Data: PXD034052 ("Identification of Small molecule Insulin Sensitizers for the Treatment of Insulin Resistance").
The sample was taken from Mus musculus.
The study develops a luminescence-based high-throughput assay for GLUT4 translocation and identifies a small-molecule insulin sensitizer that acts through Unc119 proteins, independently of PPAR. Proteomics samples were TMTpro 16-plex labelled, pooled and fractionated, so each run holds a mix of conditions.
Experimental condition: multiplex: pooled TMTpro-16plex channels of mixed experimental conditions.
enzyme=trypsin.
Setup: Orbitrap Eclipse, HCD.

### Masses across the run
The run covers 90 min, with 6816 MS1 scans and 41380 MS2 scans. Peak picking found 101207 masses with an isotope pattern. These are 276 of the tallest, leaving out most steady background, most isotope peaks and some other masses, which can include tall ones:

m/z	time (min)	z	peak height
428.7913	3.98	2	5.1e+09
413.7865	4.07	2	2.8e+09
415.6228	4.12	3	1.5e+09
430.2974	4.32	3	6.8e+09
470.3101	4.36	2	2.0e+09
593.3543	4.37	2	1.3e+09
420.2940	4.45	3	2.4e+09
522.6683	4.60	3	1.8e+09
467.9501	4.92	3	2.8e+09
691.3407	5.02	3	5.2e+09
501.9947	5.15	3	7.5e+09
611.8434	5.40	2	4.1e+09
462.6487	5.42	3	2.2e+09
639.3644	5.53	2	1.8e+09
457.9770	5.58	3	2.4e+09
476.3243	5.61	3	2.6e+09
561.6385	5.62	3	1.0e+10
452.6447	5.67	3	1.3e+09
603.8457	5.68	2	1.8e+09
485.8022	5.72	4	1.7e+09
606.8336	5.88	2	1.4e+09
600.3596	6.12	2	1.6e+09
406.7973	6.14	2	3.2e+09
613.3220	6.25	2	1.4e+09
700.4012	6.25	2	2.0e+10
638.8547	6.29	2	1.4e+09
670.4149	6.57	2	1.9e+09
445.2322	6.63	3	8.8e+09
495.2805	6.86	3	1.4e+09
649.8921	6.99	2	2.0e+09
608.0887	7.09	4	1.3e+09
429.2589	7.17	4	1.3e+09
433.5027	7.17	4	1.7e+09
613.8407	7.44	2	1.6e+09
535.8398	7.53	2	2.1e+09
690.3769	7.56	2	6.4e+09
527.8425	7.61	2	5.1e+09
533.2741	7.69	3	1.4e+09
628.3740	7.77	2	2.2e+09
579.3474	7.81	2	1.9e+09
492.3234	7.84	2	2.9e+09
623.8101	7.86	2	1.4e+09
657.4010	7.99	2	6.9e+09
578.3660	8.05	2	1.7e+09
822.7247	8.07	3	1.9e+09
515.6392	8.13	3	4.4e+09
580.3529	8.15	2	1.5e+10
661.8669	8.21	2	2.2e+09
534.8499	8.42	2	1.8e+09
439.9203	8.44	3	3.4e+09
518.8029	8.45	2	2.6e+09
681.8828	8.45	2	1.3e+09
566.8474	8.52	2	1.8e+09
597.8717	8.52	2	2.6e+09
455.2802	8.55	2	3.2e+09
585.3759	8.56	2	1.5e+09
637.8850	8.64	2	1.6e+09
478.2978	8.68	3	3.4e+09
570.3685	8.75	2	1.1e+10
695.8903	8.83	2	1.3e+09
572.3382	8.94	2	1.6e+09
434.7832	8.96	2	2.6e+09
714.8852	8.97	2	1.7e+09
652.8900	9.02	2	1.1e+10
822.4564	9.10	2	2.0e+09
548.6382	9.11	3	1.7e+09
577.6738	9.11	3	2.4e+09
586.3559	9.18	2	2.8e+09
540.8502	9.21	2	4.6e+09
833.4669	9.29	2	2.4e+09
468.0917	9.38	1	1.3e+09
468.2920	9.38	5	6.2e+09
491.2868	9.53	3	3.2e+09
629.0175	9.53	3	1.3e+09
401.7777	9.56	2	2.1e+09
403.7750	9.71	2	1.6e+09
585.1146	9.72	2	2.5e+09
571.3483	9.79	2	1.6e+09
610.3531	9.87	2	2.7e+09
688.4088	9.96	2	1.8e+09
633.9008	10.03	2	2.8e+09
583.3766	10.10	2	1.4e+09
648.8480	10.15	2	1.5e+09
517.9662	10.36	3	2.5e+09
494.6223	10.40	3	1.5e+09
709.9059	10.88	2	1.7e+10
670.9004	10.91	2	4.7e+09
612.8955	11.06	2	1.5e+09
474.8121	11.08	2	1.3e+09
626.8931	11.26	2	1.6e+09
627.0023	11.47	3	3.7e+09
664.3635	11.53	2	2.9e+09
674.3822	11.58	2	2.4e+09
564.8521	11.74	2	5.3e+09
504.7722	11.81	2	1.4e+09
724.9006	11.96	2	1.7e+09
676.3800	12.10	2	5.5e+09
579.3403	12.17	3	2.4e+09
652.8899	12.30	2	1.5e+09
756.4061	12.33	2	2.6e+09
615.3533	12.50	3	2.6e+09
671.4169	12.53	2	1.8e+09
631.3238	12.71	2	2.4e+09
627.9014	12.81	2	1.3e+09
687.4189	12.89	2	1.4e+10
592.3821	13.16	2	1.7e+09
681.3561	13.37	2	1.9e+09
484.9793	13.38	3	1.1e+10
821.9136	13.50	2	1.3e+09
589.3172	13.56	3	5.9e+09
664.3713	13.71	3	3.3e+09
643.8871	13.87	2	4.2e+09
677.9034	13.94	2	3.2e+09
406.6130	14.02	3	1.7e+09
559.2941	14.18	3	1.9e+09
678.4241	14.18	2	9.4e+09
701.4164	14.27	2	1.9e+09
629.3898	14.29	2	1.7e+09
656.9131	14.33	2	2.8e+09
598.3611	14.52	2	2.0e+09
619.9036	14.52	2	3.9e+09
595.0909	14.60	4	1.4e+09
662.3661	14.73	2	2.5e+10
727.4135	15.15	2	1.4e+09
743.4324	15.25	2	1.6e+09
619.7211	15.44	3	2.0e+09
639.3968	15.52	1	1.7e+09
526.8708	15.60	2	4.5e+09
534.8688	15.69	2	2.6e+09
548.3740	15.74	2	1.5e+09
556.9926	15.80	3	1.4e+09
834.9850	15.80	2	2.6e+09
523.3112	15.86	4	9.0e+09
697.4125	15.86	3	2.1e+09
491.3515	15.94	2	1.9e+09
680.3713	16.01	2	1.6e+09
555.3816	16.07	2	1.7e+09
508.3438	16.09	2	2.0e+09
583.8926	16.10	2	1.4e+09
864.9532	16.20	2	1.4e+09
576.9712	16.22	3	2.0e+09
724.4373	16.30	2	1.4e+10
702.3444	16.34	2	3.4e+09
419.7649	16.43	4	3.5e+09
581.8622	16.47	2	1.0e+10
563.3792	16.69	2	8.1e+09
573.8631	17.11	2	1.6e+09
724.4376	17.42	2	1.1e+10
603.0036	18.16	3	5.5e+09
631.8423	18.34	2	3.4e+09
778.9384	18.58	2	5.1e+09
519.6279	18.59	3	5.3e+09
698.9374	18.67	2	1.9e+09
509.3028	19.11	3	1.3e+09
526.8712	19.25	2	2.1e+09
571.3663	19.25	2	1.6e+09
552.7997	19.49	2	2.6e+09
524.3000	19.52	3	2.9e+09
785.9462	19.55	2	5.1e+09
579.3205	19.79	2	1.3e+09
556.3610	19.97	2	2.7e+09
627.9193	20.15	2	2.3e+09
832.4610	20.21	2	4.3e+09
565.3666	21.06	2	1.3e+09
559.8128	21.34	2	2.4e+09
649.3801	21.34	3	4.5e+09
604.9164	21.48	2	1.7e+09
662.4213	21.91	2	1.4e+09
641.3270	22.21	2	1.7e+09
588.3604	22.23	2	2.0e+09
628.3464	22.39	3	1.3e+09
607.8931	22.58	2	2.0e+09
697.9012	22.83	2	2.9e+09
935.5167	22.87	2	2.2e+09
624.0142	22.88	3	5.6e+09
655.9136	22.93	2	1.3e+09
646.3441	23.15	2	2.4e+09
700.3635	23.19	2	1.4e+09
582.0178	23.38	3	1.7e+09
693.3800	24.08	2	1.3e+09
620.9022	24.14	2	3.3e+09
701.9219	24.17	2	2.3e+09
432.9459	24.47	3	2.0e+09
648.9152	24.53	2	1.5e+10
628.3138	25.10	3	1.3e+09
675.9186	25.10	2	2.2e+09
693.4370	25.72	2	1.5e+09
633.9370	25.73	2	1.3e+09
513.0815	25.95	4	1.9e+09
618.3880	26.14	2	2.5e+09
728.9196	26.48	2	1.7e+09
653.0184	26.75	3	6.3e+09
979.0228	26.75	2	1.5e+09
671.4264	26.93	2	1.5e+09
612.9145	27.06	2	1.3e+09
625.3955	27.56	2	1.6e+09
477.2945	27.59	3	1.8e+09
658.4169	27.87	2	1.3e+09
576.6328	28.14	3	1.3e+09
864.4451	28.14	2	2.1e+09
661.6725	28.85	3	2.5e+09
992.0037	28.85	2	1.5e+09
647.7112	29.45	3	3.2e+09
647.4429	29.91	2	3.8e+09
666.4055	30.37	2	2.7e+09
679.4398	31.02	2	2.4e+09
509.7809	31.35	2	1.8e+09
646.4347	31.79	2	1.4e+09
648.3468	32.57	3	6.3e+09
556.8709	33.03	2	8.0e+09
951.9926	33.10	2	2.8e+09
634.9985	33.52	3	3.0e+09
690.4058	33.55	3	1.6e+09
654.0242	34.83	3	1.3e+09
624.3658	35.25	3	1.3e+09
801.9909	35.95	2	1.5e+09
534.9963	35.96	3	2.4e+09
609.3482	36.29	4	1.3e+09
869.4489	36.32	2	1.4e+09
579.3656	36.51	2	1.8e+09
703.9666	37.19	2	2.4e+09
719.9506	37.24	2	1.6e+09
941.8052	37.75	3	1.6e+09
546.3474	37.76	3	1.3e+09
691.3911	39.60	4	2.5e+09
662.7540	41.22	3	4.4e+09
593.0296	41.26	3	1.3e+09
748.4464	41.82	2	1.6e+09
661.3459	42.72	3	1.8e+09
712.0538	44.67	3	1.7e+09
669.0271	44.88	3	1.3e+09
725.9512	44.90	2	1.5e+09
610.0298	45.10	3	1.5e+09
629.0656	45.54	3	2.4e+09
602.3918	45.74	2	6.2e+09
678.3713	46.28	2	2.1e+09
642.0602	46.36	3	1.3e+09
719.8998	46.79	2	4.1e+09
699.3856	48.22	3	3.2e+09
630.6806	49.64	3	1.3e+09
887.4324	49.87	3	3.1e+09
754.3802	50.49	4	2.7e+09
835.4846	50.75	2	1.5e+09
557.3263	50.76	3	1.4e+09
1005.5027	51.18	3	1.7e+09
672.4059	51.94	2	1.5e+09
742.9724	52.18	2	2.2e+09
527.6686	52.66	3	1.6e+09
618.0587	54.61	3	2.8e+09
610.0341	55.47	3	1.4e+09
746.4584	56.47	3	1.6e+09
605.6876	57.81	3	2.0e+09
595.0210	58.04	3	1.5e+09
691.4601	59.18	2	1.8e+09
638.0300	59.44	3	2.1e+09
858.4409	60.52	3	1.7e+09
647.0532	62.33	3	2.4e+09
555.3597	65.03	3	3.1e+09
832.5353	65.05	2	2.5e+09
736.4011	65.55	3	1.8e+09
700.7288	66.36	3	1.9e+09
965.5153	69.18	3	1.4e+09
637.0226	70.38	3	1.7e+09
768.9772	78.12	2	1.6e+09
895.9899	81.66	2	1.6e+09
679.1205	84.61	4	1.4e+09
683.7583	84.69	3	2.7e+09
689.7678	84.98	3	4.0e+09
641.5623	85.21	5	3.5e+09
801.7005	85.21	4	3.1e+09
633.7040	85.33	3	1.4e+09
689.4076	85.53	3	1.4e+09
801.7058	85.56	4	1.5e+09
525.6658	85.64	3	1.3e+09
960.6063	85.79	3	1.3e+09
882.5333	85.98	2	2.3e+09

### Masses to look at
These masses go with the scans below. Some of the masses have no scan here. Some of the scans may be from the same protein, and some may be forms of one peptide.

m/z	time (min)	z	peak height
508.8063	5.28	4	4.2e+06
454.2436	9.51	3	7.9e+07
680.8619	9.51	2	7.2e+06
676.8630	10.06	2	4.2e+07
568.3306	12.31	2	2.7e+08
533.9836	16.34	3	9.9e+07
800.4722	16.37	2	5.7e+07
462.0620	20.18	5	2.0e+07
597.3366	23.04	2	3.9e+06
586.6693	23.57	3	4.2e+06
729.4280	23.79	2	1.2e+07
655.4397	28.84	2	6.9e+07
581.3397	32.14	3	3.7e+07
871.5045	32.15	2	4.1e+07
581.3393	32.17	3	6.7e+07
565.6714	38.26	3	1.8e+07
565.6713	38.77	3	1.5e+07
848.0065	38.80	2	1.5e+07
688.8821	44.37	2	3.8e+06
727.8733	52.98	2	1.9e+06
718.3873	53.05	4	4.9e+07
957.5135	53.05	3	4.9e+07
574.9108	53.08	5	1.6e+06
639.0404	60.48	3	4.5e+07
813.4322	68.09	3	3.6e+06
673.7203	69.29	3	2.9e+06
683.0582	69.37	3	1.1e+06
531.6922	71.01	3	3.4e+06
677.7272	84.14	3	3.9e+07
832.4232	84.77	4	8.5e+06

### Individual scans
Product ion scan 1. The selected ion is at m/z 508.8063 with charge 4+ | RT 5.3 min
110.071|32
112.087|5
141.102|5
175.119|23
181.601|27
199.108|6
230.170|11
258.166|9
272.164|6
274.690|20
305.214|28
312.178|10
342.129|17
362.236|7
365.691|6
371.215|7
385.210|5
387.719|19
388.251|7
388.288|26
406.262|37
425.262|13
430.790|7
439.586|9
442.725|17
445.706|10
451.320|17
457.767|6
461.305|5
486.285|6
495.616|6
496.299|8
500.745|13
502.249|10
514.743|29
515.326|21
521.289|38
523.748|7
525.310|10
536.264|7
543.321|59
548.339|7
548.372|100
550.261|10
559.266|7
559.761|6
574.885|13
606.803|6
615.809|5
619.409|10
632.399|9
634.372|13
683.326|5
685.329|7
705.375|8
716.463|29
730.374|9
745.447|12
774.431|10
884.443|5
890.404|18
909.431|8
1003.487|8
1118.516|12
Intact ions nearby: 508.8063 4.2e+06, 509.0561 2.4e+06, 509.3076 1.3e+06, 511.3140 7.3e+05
Proposed peptides: {"(+304.21)-THPEDK(+304.21)PAPK(+304.21)": "very strong"}
Fragment matches: immonium H = 110.071, b2^2 = 272.164, y2^2 = 274.690, tag ion = 305.214, PED internal = 342.129, b4^2 = 385.210, b1 = 406.262, b6^3 = 439.586, b5^2 = 442.725, y1 = 451.320, b8^3 = 495.616, a2 = 515.326, b2-H2O = 525.310, b2 = 543.321, DK(+304.21) internal = 548.339, y2 = 548.372, y5^2 = 574.885, y3 = 619.409, y6^2 = 632.399, y4 = 716.463, y8^2 = 745.447, PEDK(+304.21) internal = 774.431, b5 = 884.443

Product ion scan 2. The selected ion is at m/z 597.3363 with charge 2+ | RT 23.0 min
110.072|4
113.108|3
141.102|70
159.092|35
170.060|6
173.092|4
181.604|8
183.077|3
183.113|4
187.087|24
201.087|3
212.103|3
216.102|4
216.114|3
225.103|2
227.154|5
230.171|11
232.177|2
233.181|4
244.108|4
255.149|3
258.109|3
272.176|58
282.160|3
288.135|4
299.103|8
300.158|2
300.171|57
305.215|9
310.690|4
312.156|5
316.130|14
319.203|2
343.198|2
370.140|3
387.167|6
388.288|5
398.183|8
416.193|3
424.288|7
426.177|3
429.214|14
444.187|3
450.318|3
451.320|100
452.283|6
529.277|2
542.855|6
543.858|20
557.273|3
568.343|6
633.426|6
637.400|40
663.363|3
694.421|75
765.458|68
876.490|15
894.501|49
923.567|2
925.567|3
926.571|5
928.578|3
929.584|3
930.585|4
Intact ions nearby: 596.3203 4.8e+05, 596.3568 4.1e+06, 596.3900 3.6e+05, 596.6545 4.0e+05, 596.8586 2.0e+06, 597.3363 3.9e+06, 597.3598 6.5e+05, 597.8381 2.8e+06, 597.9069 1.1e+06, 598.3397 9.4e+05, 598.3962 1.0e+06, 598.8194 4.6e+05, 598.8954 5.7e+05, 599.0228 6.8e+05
Proposed peptides: {"LWEAGWK(+304.21)": "very strong"}
Fragment matches: immonium W = 159.092, EA-CO internal = 173.092, EA-H2O internal = 183.077, EA internal = 201.087, GW-CO internal = 216.114, GW internal = 244.108, EAG internal = 258.109, a2 = 272.176, b2-H2O = 282.160, WE-CO internal = 288.135, b2 = 300.171, tag ion = 305.215, WE internal = 316.130, WEA internal = 387.167, b3 = 429.214, WEAG internal = 444.187, y1 = 451.320, a5 = 529.277, b5 = 557.273, y2 = 637.400, y3 = 694.421, y4 = 765.458, y5-H2O = 876.490, y5 = 894.501

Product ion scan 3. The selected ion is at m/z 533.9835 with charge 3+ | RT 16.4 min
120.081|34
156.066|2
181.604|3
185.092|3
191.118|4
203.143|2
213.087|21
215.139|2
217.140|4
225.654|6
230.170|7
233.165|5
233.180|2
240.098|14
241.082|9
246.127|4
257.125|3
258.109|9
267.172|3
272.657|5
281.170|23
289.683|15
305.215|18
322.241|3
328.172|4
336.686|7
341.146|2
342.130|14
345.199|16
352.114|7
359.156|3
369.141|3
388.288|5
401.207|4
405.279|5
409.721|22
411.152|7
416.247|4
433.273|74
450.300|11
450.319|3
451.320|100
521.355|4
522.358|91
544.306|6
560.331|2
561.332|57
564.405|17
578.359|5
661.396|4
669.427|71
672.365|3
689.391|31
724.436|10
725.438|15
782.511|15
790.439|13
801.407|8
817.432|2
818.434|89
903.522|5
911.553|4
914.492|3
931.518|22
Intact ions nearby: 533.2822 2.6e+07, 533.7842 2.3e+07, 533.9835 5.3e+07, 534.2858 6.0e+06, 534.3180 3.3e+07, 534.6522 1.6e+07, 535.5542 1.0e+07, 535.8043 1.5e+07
Proposed peptides: {"(+304.21)-QQQELFAK(+304.21)": "very strong"}
Fragment matches: immonium F = 120.081, QE-H2O internal = 240.098, QQ internal = 257.125, QE internal = 258.109, tag ion = 305.215, a1 = 405.279, b1 = 433.273, y1 = 451.320, y2 = 522.358, b2-NH3 = 544.306, b2 = 561.332, a3 = 661.396, y3 = 669.427, b3-NH3 = 672.365, b3 = 689.391, y4 = 782.511, a4 = 790.439, b4-NH3 = 801.407, b4 = 818.434, a5 = 903.522, y5 = 911.553, b5-NH3 = 914.492, b5 = 931.518

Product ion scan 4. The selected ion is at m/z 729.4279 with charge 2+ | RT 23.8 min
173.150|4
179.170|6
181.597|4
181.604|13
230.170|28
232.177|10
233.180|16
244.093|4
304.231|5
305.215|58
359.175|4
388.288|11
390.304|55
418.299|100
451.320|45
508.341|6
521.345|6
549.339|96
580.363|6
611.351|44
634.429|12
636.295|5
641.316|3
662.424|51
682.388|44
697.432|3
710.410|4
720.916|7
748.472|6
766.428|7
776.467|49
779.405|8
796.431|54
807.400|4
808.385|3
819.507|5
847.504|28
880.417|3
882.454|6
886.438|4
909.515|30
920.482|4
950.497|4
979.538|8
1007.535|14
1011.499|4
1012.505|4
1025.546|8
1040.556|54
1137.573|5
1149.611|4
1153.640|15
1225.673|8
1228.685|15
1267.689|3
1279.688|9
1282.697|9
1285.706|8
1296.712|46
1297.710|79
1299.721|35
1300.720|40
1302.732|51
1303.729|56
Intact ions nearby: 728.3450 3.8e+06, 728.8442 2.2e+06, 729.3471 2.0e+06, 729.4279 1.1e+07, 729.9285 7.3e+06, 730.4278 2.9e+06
Proposed peptides: {"(+304.21)-IMINAC(+57.02)K(+304.21)": "very strong"}
Fragment matches: tag ion = 305.215, MIN internal = 359.175, a1 = 390.304, b1 = 418.299, y1 = 451.320, a2 = 521.345, b2 = 549.339, y2 = 611.351, a3 = 634.429, b3 = 662.424, y3 = 682.388, precursor-NH3^2 = 720.916, a4 = 748.472, b4 = 776.467, y4-NH3 = 779.405, y4 = 796.431, a5 = 819.507, b5 = 847.504, y5 = 909.515, a6 = 979.538, b6 = 1007.535, y6 = 1040.556

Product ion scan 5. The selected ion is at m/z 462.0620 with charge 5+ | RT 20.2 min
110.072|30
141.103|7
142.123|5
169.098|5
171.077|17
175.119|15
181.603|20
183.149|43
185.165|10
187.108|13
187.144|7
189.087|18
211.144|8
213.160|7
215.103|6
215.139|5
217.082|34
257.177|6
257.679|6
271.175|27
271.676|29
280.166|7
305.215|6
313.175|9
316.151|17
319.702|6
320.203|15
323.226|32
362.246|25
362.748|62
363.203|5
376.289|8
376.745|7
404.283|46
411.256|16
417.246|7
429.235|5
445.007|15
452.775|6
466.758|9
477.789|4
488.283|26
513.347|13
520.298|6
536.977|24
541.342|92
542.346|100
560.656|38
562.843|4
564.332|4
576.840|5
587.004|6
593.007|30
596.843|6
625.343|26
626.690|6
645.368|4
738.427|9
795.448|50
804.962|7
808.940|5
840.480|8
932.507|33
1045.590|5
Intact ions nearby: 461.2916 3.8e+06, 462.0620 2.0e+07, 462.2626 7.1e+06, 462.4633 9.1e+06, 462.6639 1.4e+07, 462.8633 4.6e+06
Proposed peptides: {"(+304.21)-TDVLTPAGTTIHGLHALER": "strong"}
Fragment matches: immonium H = 110.072, y1 = 175.119, tag ion = 305.215, y5^2 = 313.175, y3 = 417.246, y8^2 = 466.758, y4 = 488.283, y5 = 625.343, y6 = 738.427, y7 = 795.448, y8 = 932.507, y9 = 1045.590

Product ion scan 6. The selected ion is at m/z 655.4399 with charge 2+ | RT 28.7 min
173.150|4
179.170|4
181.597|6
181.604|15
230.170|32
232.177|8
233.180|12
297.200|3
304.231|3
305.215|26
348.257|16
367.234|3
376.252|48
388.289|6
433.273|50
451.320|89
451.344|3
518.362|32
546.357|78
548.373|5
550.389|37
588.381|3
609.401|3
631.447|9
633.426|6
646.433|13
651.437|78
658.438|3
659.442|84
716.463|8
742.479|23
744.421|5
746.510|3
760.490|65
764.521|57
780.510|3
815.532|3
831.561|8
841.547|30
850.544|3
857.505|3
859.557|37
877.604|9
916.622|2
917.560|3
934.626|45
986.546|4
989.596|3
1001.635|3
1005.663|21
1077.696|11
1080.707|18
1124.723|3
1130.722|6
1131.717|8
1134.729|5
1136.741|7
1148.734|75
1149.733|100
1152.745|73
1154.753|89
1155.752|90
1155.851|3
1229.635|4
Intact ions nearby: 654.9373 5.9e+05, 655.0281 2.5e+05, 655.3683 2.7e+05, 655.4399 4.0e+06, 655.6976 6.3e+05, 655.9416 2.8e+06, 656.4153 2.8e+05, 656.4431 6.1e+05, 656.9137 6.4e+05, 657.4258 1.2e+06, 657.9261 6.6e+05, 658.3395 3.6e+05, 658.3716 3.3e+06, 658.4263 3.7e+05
Proposed peptides: {"(+304.21)-AGILTVK(+304.21)": "very strong"}
Fragment matches: tag ion = 305.215, a1 = 348.257, b1 = 376.252, b2 = 433.273, y1 = 451.320, a3 = 518.362, b3 = 546.357, y2 = 550.389, a4 = 631.447, y3-H2O = 633.426, precursor-H2O^2 = 646.433, y3 = 651.437, b4 = 659.442, b5-H2O = 742.479, y4-H2O = 746.510, b5 = 760.490, y4 = 764.521, a6 = 831.561, b6-H2O = 841.547, b6 = 859.557, y5 = 877.604, y6-H2O = 916.622, y6 = 934.626

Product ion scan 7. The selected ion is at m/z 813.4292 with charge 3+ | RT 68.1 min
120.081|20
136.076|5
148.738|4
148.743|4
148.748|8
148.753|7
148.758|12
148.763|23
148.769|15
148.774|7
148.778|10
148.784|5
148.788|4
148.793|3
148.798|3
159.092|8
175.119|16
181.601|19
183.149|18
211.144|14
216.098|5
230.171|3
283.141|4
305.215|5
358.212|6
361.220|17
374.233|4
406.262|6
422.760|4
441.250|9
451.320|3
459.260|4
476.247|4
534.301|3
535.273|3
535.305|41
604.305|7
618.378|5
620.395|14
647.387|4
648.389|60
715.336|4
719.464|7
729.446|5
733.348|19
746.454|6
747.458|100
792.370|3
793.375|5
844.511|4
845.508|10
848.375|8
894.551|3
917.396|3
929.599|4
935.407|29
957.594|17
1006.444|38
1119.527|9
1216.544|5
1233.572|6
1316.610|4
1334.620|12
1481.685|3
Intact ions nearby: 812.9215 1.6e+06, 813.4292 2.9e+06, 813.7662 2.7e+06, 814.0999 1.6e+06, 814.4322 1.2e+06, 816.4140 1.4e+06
Proposed peptides: {"(+304.21)-TEIVPLFTNLASDEQDSVR": "very strong"}
Fragment matches: immonium F = 120.081, y1 = 175.119, PL-CO internal = 183.149, PL internal = 211.144, TN internal = 216.098, tag ion = 305.215, PLF internal = 358.212, y3 = 361.220, b1 = 406.262, PLFT internal = 459.260, y4 = 476.247, b2 = 535.305, y5 = 604.305, a3 = 620.395, b3 = 648.389, y6-H2O = 715.336, a4 = 719.464, b4-H2O = 729.446, y6 = 733.348, b4 = 747.458, b5 = 844.511, y7 = 848.375, y8-H2O = 917.396, a6 = 929.599, y8 = 935.407, b6 = 957.594, y9 = 1006.444, y10 = 1119.527, y11-NH3 = 1216.544, y11 = 1233.572, y12-H2O = 1316.610, y12 = 1334.620, y13 = 1481.685

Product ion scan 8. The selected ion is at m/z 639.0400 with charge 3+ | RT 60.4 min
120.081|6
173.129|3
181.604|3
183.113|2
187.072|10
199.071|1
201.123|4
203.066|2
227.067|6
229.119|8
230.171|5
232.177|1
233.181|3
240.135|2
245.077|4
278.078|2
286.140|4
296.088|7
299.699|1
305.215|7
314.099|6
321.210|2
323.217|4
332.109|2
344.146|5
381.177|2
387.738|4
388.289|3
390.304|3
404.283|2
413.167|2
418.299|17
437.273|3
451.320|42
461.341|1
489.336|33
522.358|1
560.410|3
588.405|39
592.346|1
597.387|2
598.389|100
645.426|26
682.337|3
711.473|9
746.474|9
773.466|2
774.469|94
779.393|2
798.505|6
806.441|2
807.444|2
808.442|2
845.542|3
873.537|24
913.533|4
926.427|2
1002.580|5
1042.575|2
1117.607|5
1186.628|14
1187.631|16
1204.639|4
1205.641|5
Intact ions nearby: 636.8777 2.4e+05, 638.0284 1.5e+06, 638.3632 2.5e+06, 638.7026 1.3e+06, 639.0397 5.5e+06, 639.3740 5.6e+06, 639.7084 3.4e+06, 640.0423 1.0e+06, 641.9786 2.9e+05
Proposed peptides: {"(+304.21)-LAVGEVEDSIFK(+304.21)": "very strong"}
Fragment matches: immonium F = 120.081, SI-CO internal = 173.129, SI-H2O internal = 183.113, GE internal = 187.072, SI internal = 201.123, DS internal = 203.066, ED-H2O internal = 227.067, EV internal = 229.119, ED internal = 245.077, VGE internal = 286.140, y2^2 = 299.699, tag ion = 305.215, EDS-H2O internal = 314.099, EDS internal = 332.109, VED internal = 344.146, a1 = 390.304, b1 = 418.299, y1 = 451.320, a2 = 461.341, b2 = 489.336, a3 = 560.410, b3 = 588.405, y2 = 598.389, b4 = 645.426, y3 = 711.473, a5 = 746.474, b5 = 774.469, y4 = 798.505, a6 = 845.542, b6 = 873.537, y5 = 913.533, b7 = 1002.580, y6 = 1042.575, b8 = 1117.607, b9-H2O = 1186.628, b9-H2O 13C = 1187.631, b9 = 1204.639, b9 13C = 1205.641

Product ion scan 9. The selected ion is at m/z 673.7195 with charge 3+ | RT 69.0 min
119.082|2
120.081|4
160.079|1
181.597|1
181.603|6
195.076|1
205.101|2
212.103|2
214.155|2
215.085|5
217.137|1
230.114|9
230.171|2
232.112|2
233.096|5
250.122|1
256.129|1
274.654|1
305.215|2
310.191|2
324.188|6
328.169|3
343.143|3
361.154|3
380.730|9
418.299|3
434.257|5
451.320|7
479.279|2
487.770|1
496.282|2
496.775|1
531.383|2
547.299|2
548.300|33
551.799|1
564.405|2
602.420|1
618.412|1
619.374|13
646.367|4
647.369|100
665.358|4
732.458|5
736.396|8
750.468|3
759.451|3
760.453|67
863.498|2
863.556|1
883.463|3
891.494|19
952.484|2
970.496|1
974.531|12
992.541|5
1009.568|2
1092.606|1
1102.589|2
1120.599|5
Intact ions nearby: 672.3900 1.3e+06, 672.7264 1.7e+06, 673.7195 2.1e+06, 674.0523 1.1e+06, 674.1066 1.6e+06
Proposed peptides: {"(+304.21)-SSWAFSVSLGELK(+304.21)": "strong"}
Fragment matches: immonium F = 120.081, tag ion = 305.215, y1 = 451.320, b2 = 479.279, y2 = 564.405, b3 = 665.358, y4-H2O = 732.458, b4 = 736.396, y4 = 750.468, y5 = 863.556, b5 = 883.463, b6-H2O = 952.484, b6 = 970.496

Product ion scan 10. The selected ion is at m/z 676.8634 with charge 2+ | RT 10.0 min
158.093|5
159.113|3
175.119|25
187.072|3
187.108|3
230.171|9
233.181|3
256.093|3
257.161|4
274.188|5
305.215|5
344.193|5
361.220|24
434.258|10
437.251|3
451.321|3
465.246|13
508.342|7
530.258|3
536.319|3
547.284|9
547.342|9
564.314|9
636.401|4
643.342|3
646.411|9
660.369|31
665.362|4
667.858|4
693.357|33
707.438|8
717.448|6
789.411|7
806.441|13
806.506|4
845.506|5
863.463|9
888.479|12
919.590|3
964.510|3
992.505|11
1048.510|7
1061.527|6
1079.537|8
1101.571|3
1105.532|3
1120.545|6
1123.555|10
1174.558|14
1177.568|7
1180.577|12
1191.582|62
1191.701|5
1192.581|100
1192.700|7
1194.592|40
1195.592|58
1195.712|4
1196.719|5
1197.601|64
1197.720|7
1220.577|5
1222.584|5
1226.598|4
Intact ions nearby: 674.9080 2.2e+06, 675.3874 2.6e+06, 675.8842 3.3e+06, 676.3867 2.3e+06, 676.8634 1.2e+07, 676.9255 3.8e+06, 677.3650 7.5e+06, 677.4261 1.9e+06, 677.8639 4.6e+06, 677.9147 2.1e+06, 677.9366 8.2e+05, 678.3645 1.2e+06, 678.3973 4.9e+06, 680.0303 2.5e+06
Proposed peptides: {"(+304.21)-C(+57.02)VEIGESVR": "very strong"}
Fragment matches: y1-NH3 = 158.093, y1 = 175.119, y2-NH3 = 257.161, y2 = 274.188, tag ion = 305.215, y3-NH3 = 344.193, y3 = 361.220, a1 = 437.251, b1 = 465.246, y5-NH3 = 530.258, a2 = 536.319, y5 = 547.284, b2 = 564.314, y6-NH3 = 643.342, y6 = 660.369, a3 = 665.362, precursor-H2O^2 = 667.858, b3 = 693.357, y7 = 789.411, b4 = 806.441, b5 = 863.463, y8 = 888.479, a6 = 964.510, b6 = 992.505, b7-H2O = 1061.527, b7 = 1079.537

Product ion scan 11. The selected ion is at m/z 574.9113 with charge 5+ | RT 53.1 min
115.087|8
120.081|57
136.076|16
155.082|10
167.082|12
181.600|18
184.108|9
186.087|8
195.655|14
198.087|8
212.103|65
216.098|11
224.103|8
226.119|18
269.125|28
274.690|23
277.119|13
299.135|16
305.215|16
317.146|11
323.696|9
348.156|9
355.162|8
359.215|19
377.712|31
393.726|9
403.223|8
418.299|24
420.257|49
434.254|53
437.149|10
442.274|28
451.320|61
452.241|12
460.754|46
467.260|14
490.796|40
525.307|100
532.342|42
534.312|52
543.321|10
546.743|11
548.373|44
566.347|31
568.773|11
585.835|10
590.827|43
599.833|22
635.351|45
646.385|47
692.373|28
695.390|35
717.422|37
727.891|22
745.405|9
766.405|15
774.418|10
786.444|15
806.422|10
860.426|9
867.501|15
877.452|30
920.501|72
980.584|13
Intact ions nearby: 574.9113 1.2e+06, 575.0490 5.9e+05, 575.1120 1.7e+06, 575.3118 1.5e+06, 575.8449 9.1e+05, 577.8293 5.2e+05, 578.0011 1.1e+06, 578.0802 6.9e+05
Proposed peptides: {"(+304.21)-INNAC(+57.02)FEAVVVTNTIPQEDK(+304.21)": "strong"}
Fragment matches: immonium F = 120.081, TNT-H2O internal = 299.135, tag ion = 305.215, TNT internal = 317.146, FEA internal = 348.156, PQE internal = 355.162, y4-H2O^2 = 403.223, b1 = 418.299, C(+57.02)FE internal = 437.149, y1 = 451.320, y5-NH3^2 = 452.241, y5^2 = 460.754, b2 = 532.342, y2 = 566.347, b3 = 646.385, y3 = 695.390, b4 = 717.422, y4-NH3 = 806.422, b5-NH3 = 860.426, b5 = 877.452, y5 = 920.501

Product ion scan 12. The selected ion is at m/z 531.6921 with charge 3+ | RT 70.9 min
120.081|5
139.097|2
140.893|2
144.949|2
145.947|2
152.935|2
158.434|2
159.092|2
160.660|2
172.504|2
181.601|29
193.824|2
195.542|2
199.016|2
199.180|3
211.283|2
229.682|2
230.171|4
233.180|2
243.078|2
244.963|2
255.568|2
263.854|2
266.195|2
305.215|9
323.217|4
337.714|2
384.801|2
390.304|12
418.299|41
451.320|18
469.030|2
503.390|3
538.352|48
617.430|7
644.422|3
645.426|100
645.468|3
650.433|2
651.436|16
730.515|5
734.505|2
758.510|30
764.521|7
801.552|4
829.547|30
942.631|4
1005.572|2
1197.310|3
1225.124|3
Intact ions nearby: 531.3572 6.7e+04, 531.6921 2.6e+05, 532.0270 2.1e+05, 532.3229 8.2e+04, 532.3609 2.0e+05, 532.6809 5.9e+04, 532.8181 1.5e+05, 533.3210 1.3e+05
Proposed peptides: {"(+304.21)-LLNLAIISK(+304.21)": "very strong"}
Fragment matches: tag ion = 305.215, a1 = 390.304, b1 = 418.299, y1 = 451.320, a2 = 503.390, y2 = 538.352, a3 = 617.430, b3 = 645.426, y3 = 651.436, a4 = 730.515, b4 = 758.510, y4 = 764.521, a5 = 801.552, b5 = 829.547, b6 = 942.631

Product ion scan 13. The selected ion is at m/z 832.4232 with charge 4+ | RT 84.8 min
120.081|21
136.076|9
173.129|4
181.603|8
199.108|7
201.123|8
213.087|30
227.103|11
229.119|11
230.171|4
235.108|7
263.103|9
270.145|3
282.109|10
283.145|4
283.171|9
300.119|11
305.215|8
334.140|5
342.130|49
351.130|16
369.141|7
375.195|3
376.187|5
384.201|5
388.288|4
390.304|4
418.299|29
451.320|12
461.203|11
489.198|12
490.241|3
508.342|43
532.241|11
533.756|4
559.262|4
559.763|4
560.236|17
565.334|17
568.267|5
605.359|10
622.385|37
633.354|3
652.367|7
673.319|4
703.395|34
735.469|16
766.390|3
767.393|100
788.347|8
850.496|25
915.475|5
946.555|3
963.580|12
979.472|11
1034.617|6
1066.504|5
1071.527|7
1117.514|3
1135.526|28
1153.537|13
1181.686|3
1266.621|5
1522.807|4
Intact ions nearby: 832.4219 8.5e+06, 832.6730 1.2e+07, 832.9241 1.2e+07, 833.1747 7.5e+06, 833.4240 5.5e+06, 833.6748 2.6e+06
Proposed peptides: {"(+304.21)-LM(+15.99)SDPDSSIIDFYPEDFAIDLNGK(+304.21)": "very strong"}
Fragment matches: immonium F = 120.081, immonium Y = 136.076, SI-CO internal = 173.129, PE-CO internal = 199.108, SI internal = 201.123, DP internal = 213.087, PE internal = 227.103, ID internal = 229.119, DF-CO internal = 235.108, DF internal = 263.103, SDP-H2O internal = 282.109, SDP internal = 300.119, tag ion = 305.215, DFA internal = 334.140, PED internal = 342.130, IDF internal = 376.187, a1 = 390.304, b1 = 418.299, y1 = 451.320, PEDF internal = 489.198, y2 = 508.342, PEDFA internal = 560.236, b2 = 565.334, y3-NH3 = 605.359, y3 = 622.385, b3 = 652.367, PEDFAI internal = 673.319, b4-CH4SO = 703.395, y4 = 735.469, b4 = 767.393, y5 = 850.496, b6-CH4SO = 915.475, y6-NH3 = 946.555, y6 = 963.580, b6 = 979.472, y7 = 1034.617, b7 = 1066.504, b8-H2O = 1135.526, b8 = 1153.537, y8 = 1181.686, b9 = 1266.621, y11 = 1522.807

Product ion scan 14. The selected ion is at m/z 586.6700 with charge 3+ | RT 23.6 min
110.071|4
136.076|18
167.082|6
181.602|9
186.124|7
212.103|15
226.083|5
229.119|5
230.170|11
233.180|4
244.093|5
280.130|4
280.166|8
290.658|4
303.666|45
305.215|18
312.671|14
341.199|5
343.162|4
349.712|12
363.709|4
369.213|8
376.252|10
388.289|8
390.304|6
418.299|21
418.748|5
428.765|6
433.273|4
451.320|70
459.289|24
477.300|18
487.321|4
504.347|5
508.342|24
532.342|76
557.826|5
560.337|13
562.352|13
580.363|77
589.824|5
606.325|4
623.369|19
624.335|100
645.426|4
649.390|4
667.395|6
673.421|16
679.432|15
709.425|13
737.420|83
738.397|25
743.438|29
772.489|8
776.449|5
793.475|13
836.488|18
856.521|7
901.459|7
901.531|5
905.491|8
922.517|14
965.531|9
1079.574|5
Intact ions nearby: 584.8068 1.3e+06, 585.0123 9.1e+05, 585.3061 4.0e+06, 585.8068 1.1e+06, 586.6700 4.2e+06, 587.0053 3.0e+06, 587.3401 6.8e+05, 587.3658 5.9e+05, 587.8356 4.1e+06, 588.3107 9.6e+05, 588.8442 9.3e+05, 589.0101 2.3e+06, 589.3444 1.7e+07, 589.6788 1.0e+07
Proposed peptides: {"(+304.21)-ATM(+15.99)LVENVEK(+304.21)": "very strong"}
Fragment matches: EN-H2O internal = 226.083, VE internal = 229.119, EN internal = 244.093, tag ion = 305.215, VEN internal = 343.162, b1 = 376.252, y1 = 451.320, b2-H2O = 459.289, b2 = 477.300, b3-CH4SO = 560.337, y2-H2O = 562.352, y2 = 580.363, b3-H2O = 606.325, b3 = 624.335, b4-CH4SO = 673.421, y3 = 679.432, a4 = 709.425, b4 = 737.420, b5-CH4SO = 772.489, y4-NH3 = 776.449, y4 = 793.475, b5 = 836.488, b6-CH4SO = 901.531, y5-NH3 = 905.491, y5 = 922.517, b6 = 965.531, b7 = 1079.574

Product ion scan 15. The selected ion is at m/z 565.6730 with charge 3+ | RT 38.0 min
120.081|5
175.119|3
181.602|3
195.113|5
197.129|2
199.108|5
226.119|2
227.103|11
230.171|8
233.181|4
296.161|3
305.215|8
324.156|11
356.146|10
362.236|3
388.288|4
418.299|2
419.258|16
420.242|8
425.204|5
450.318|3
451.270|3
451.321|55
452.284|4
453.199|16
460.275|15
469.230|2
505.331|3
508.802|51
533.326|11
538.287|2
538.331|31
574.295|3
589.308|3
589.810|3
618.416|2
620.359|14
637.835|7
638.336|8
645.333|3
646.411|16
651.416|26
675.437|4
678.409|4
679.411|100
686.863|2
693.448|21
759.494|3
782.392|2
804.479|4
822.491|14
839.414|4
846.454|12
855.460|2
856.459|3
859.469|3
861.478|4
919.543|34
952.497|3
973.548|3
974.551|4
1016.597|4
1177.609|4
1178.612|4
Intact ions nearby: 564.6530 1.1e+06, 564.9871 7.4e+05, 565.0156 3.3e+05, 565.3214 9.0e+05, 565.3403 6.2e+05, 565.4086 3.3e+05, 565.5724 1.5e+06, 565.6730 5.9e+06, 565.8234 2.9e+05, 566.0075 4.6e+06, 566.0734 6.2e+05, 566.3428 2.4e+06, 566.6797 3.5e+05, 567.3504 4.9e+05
Proposed peptides: {"(+304.21)-GGFLPPEEIK(+304.21)": "very strong"}
Fragment matches: immonium F = 120.081, PP internal = 195.113, PE-CO internal = 199.108, PE internal = 227.103, tag ion = 305.215, PPE internal = 324.156, PEE internal = 356.146, b1 = 362.236, b2 = 419.258, y5-H2O^2 = 451.270, y1 = 451.321, PPEE internal = 453.199, y5^2 = 460.275, PEEI internal = 469.230, y6^2 = 508.802, a3 = 538.331, a4 = 651.416, y3-H2O = 675.437, b4 = 679.411, y3 = 693.448, y4-H2O = 804.479, y4 = 822.491, y5 = 919.543, y6 = 1016.597

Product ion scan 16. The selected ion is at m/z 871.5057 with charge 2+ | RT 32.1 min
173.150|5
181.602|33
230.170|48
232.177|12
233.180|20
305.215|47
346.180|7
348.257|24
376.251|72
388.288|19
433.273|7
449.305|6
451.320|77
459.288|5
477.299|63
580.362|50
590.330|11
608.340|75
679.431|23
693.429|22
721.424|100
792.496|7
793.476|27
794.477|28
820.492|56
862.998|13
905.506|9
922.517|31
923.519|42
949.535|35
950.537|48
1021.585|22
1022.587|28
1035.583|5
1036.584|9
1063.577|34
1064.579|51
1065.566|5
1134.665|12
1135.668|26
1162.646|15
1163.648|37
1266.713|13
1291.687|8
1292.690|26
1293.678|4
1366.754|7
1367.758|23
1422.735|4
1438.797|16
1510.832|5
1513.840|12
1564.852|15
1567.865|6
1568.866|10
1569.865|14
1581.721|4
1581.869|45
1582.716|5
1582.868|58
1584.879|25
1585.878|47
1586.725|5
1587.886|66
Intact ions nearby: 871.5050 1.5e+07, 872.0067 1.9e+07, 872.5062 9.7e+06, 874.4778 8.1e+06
Relative to scan 14, this peptide measures about 15.99 Da lighter. Shared peaks include that scan's b1, b2, y1, y2, y3, y4 and y5. Shifted by that mass: scan 14's b3 to 608.340, b4 to 721.424, b5 to 820.492, b6 to 949.535, b7 to 1063.577.
Proposed peptides: {"(+304.21)-ATMLVENVEK(+304.21)": "very strong"}
Fragment matches: tag ion = 305.215, TML internal = 346.180, a1 = 348.257, b1 = 376.251, a2 = 449.305, y1 = 451.320, b2-H2O = 459.288, b2 = 477.299, y2 = 580.362, b3-H2O = 590.330, b3 = 608.340, y3 = 679.431, a4 = 693.429, b4 = 721.424, a5 = 792.496, y4 = 793.476, y4 13C = 794.477, b5 = 820.492, precursor-NH3^2 = 862.998, y5 = 922.517, b6 = 949.535, y6 = 1021.585, y6 13C = 1022.587, a7 = 1035.583, b7 = 1063.577, y7 = 1134.665, b8 = 1162.646, b9 = 1291.687, y9 = 1366.754

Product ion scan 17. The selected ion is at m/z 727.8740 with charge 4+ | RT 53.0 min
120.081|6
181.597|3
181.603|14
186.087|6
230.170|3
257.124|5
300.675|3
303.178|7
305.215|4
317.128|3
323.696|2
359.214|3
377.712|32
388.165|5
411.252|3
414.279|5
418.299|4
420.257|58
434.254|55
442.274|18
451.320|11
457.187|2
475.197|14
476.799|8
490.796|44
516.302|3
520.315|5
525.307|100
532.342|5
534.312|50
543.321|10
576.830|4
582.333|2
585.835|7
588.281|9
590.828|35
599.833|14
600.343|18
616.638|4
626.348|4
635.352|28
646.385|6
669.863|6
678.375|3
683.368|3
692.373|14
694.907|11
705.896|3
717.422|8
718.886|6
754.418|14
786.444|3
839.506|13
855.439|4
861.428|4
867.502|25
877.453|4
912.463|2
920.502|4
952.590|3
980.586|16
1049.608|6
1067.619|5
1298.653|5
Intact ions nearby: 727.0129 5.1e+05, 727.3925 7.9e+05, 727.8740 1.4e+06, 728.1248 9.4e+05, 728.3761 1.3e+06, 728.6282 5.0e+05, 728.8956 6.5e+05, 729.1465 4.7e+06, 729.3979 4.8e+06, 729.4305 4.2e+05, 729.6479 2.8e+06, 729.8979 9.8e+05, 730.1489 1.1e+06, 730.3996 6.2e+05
Proposed peptides: {"(+304.21)-INNAC(+57.02)FEAVVVTNTIPQEDK(+304.21) with a calcium ion in place of two protons (+37.947 Da); the site is not settled": "weak"}
Fragment matches: immonium F = 120.081, tag ion = 305.215, b1 = 418.299, y1 = 451.320, b2 = 532.342, b3 = 646.385, b4 = 717.422, b5 = 877.453

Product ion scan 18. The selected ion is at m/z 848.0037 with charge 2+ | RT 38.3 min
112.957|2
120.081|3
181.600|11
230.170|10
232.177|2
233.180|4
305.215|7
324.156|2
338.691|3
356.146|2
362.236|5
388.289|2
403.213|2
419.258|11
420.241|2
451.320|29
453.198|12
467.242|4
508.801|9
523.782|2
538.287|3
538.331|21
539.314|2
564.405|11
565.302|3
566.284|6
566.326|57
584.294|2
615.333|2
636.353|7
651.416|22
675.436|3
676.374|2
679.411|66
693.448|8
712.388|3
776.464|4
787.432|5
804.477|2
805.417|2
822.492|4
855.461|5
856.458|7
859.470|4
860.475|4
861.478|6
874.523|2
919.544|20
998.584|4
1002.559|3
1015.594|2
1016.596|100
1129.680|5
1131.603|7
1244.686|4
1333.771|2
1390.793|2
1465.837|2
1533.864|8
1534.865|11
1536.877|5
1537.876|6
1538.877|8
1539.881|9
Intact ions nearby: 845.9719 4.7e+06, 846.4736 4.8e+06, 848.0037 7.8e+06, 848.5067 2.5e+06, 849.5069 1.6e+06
The same neutral mass as scan 15, at another charge and at about the same time. The peaks in common include scan 15's b2, b4, y1, y3, y4, y5, y6 and y6^2.
Proposed peptides: {"(+304.21)-GGFLPPEEIK(+304.21)": "very strong"}
Fragment matches: immonium F = 120.081, tag ion = 305.215, PPE internal = 324.156, PEE internal = 356.146, b1 = 362.236, b2 = 419.258, y1 = 451.320, PPEE internal = 453.198, y6^2 = 508.801, a3 = 538.331, y2 = 564.405, PPEEI internal = 566.284, b3 = 566.326, a4 = 651.416, y3-H2O = 675.436, b4 = 679.411, y3 = 693.448, b5 = 776.464, y4-H2O = 804.477, y4 = 822.492, y5 = 919.544, y6-H2O = 998.584, b7 = 1002.559, y6 = 1016.596, y7 = 1129.680, b8 = 1131.603, b9 = 1244.686, y9 = 1333.771

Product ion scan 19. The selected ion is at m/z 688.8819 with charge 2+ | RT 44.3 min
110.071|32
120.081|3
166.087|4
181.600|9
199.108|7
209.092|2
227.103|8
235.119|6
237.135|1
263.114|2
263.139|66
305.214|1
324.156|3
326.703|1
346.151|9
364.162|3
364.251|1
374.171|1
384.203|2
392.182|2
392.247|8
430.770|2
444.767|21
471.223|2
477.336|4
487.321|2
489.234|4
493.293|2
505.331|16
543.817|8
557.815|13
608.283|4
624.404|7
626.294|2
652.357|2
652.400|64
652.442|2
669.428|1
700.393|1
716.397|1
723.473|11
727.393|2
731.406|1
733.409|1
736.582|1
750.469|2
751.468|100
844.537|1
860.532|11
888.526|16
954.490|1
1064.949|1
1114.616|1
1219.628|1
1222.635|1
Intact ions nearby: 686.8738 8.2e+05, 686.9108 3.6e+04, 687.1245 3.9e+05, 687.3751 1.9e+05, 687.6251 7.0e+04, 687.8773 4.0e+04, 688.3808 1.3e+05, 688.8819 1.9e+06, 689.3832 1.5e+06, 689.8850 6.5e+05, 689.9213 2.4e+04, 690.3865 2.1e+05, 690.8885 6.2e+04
Proposed peptides: {"(+304.21)-SIFVHPEPF": "very strong"}
Fragment matches: immonium H = 110.071, immonium F = 120.081, y1 = 166.087, PE-CO internal = 199.108, PE-H2O internal = 209.092, PE internal = 227.103, HP internal = 235.119, VH internal = 237.135, y2 = 263.139, tag ion = 305.214, PEP internal = 324.156, HPE-H2O internal = 346.151, HPE internal = 364.162, a1 = 364.251, y3-H2O = 374.171, FVH internal = 384.203, y3 = 392.182, b1 = 392.247, b5^2 = 444.767, y4-H2O = 471.223, a2 = 477.336, b2-H2O = 487.321, y4 = 489.234, b6^2 = 493.293, b2 = 505.331, b7^2 = 557.815, y5-H2O = 608.283, a3 = 624.404, y5 = 626.294, b3 = 652.400, a4 = 723.473, b4 = 751.468, a5 = 860.532, b5 = 888.526, b7 = 1114.616

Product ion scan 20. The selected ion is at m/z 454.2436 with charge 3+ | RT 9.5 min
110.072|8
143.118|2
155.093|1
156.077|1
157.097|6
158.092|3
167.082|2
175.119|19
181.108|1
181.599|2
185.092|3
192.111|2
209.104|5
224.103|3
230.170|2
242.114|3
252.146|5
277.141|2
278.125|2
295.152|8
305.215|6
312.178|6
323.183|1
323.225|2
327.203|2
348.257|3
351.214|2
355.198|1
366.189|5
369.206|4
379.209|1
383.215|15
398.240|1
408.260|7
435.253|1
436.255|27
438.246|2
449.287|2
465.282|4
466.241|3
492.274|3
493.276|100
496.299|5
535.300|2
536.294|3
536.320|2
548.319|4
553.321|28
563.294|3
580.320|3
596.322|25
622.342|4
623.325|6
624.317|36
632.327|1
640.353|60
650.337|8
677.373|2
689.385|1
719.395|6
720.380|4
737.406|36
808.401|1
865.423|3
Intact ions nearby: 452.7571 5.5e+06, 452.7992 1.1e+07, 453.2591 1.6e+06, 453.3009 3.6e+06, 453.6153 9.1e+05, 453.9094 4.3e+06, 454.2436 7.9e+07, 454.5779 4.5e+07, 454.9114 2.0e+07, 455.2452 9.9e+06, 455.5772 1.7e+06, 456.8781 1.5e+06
Proposed peptides: {"(+304.21)-MGMPSGLAHR": "very strong"}
Fragment matches: immonium H = 110.072, PS-CO internal = 157.097, y1-NH3 = 158.092, PS-H2O internal = 167.082, y1 = 175.119, AH-CO internal = 181.108, PS internal = 185.092, y3^2 = 192.111, AH internal = 209.104, PSG-H2O internal = 224.103, PSG internal = 242.114, y2-NH3 = 295.152, tag ion = 305.215, y2 = 312.178, PSGL internal = 355.198, y3-NH3 = 366.189, y7^2 = 369.206, GLAH internal = 379.209, y3 = 383.215, a1 = 408.260, b1 = 436.255, a2 = 465.282, b2 = 493.276, y4 = 496.299, y5-NH3 = 536.294, y5 = 553.321, PSGLAH internal = 563.294, a3 = 596.322, y6-H2O = 622.342, y6-NH3 = 623.325, b3 = 624.317, y6 = 640.353, y7-H2O = 719.395, y7-NH3 = 720.380, y7 = 737.406, b5 = 808.401, b6 = 865.423

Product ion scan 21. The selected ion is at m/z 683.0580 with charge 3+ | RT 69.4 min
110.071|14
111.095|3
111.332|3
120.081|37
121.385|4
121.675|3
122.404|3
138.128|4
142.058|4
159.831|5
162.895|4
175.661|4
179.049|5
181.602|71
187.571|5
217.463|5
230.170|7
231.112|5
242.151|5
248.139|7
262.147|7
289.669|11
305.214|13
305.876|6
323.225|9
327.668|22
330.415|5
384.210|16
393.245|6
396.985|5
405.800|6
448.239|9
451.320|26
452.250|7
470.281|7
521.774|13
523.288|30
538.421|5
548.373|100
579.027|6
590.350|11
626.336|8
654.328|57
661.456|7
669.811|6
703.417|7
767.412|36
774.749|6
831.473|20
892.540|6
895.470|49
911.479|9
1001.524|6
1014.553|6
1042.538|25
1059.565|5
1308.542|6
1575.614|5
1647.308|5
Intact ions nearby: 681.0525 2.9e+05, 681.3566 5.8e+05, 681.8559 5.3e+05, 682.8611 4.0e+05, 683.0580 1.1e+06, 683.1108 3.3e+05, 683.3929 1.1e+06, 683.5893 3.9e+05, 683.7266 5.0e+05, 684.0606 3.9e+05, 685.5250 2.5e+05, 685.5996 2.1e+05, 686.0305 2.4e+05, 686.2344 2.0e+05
Proposed peptides: {"(+304.21)-M(+15.99)AMLQFISSGLPK(+304.21)": "very strong"}
Fragment matches: immonium F = 120.081, LQ internal = 242.151, tag ion = 305.214, y1 = 451.320, b1 = 452.250, b2 = 523.288, y2 = 548.373, a3 = 626.336, b3 = 654.328, y3 = 661.456, b4-CH4SO = 703.417, b4 = 767.412, b5-CH4SO = 831.473, y6 = 892.540, b5 = 895.470, b6 = 1042.538

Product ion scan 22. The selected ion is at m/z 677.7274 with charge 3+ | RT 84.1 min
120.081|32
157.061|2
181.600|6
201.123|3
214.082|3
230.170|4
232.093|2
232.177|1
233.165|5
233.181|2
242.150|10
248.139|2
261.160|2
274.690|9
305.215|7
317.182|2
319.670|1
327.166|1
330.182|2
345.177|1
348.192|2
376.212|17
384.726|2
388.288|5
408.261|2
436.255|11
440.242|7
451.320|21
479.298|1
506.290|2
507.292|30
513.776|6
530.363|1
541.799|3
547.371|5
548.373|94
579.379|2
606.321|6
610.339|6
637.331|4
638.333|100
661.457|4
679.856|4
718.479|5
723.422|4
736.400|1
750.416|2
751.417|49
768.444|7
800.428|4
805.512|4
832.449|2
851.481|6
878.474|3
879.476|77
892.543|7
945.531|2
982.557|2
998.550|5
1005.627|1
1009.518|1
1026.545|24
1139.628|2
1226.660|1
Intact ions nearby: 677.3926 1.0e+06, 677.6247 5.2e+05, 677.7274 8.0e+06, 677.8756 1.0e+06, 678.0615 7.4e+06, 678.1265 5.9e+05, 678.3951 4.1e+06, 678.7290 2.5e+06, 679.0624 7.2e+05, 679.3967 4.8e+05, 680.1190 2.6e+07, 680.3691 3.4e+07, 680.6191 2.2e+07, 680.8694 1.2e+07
Compared with scan 21, the neutral mass is about 15.99 Da lighter. Recurring here: scan 21's y1, y2, y3 and y6. Shifted by that mass: that scan's b1 to 436.255, b2 to 507.292, b3 to 638.333, b4 to 751.417, b5 to 879.476.
Proposed peptides: {"(+304.21)-MAMLQFISSGLPK(+304.21)": "very strong"}
Fragment matches: immonium F = 120.081, IS internal = 201.123, SSG-H2O internal = 214.082, SSG internal = 232.093, FI-CO internal = 233.165, LQ internal = 242.150, FI internal = 261.160, y2^2 = 274.690, tag ion = 305.215, FIS-H2O internal = 330.182, ISSG internal = 345.177, FIS internal = 348.192, a1 = 408.261, b1 = 436.255, y1 = 451.320, a2 = 479.298, b2 = 507.292, y2-H2O = 530.363, y2 = 548.373, a3 = 610.339, b3 = 638.333, y3 = 661.457, y4 = 718.479, a4 = 723.422, b4 = 751.417, y5 = 805.512, a5 = 851.481, b5 = 879.476, y6 = 892.543, a6 = 998.550, y7 = 1005.627, b6-NH3 = 1009.518, b6 = 1026.545, b7 = 1139.628, b8 = 1226.660

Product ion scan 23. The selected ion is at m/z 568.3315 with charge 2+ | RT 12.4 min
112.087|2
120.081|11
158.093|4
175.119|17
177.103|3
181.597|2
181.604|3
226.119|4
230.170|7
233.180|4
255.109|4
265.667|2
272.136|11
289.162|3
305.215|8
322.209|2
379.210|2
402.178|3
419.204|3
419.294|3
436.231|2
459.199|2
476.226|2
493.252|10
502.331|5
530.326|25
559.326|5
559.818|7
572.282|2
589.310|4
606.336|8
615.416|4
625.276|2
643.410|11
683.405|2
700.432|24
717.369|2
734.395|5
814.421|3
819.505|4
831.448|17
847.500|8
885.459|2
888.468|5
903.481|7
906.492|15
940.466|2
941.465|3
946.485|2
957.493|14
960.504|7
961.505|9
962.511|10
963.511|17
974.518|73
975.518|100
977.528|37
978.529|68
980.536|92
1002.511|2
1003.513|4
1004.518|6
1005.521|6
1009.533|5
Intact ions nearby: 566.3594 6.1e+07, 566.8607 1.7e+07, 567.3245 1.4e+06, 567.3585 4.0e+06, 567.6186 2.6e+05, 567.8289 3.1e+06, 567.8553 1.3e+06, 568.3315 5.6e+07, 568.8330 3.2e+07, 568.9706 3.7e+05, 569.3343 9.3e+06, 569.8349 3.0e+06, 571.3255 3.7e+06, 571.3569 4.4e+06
Proposed peptides: {"(+304.21)-PQLGFNR": "very strong"}
Fragment matches: immonium R-NH3 = 112.087, immonium F = 120.081, y1-NH3 = 158.093, y1 = 175.119, y2-NH3 = 272.136, y2 = 289.162, tag ion = 305.215, y3-NH3 = 419.204, y3 = 436.231, y4-NH3 = 476.226, y4 = 493.252, a2 = 502.331, b2 = 530.326, precursor-H2O^2 = 559.326, precursor-NH3^2 = 559.818, y5-NH3 = 589.310, y5 = 606.336, a3 = 615.416, b3 = 643.410, b4-NH3 = 683.405, b4 = 700.432, y6-NH3 = 717.369, y6 = 734.395, a5 = 819.505, b5 = 847.500

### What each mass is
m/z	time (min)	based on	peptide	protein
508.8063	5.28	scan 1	(+304.21)-THPEDK(+304.21)PAPK(+304.21)	Xrn2
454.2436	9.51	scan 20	(+304.21)-MGMPSGLAHR	Pycr3
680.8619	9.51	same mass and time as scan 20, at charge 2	(+304.21)-MGMPSGLAHR	Pycr3
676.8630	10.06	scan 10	(+304.21)-C(+57.02)VEIGESVR	Prps1
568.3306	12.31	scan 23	(+304.21)-PQLGFNR	Xrn2
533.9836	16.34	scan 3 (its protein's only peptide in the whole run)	(+304.21)-QQQELFAK(+304.21)	Dr1 (rests on one peptide)
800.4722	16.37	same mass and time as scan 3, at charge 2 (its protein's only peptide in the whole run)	(+304.21)-QQQELFAK(+304.21)	Dr1 (rests on one peptide)
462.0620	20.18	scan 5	(+304.21)-TDVLTPAGTTIHGLHALER	Pycr3
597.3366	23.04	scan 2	LWEAGWK(+304.21)	Xrn2
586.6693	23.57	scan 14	(+304.21)-ATM(+15.99)LVENVEK(+304.21)	Acsl5
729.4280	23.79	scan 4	(+304.21)-IMINAC(+57.02)K(+304.21)	Prps1 (or a close relative)
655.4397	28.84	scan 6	(+304.21)-AGILTVK(+304.21)	Aco2 (or a close relative)
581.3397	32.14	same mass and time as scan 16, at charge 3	(+304.21)-ATMLVENVEK(+304.21)	Acsl5
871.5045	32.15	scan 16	(+304.21)-ATMLVENVEK(+304.21)	Acsl5
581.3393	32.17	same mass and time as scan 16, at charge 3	(+304.21)-ATMLVENVEK(+304.21)	Acsl5
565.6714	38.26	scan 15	(+304.21)-GGFLPPEEIK(+304.21)	Xrn2
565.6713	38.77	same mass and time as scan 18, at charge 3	(+304.21)-GGFLPPEEIK(+304.21)	Xrn2
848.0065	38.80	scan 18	(+304.21)-GGFLPPEEIK(+304.21)	Xrn2
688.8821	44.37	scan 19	(+304.21)-SIFVHPEPF	Acsl5
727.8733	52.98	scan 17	(+304.21)-INNAC(+57.02)FEAVVVTNTIPQEDK(+304.21) with a calcium ion in place of two protons (+37.947 Da); the site is not settled (only a guess)	Prps1, if the peptide is right
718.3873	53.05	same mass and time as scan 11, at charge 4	(+304.21)-INNAC(+57.02)FEAVVVTNTIPQEDK(+304.21)	Prps1
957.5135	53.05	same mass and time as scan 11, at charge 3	(+304.21)-INNAC(+57.02)FEAVVVTNTIPQEDK(+304.21)	Prps1
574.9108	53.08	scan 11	(+304.21)-INNAC(+57.02)FEAVVVTNTIPQEDK(+304.21)	Prps1
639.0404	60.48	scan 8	(+304.21)-LAVGEVEDSIFK(+304.21)	Xrn2
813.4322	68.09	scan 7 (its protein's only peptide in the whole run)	(+304.21)-TEIVPLFTNLASDEQDSVR	Ppp2r1b (rests on one peptide)
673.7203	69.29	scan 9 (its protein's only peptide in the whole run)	(+304.21)-SSWAFSVSLGELK(+304.21)	Tbc1d17 (rests on one peptide)
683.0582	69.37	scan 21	(+304.21)-M(+15.99)AMLQFISSGLPK(+304.21)	Aco2
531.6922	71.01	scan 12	(+304.21)-LLNLAIISK(+304.21)	Acsl5
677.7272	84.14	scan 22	(+304.21)-MAMLQFISSGLPK(+304.21)	Aco2
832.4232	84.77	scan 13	(+304.21)-LM(+15.99)SDPDSSIIDFYPEDFAIDLNGK(+304.21)	Xrn2

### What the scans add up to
- Scans 1, 2, 8, 13, 15, 18 and 23: 6 peptides of 5'-3' exoribonuclease 2 (Xrn2, Q9DBR1). These scans cover residues 63-72, 143-152, 394-405, 511-517, 617-640 and 797-803 of its 951 residues.
- Scans 4, 10 and 11: 3 peptides of Ribose-phosphate pyrophosphokinase 1 (Prps1, Q9D7G0). These scans cover residues 41-49, 72-78 and 261-280 of its 318 residues. 1 of the peptides could also come from a close relative. Scan 17 may belong here too.
- Scans 5 and 20: 2 peptides of Pyrroline-5-carboxylate reductase 3 (Pycr3, Q9DCC4). These scans cover residues 198-207 and 232-250 of its 274 residues.
- Scans 6, 21 and 22: 2 peptides of Aconitate hydratase, mitochondrial (Aco2, Q99KI0). These scans cover residues 105-117 and 252-258 of its 780 residues. 1 of the peptides could also come from a close relative.
- Scans 12, 14, 16 and 19: 3 peptides of Long-chain-fatty-acid--CoA ligase 5 (Acsl5, Q8JZR0). These scans cover residues 191-200, 374-382 and 640-648 of its 683 residues.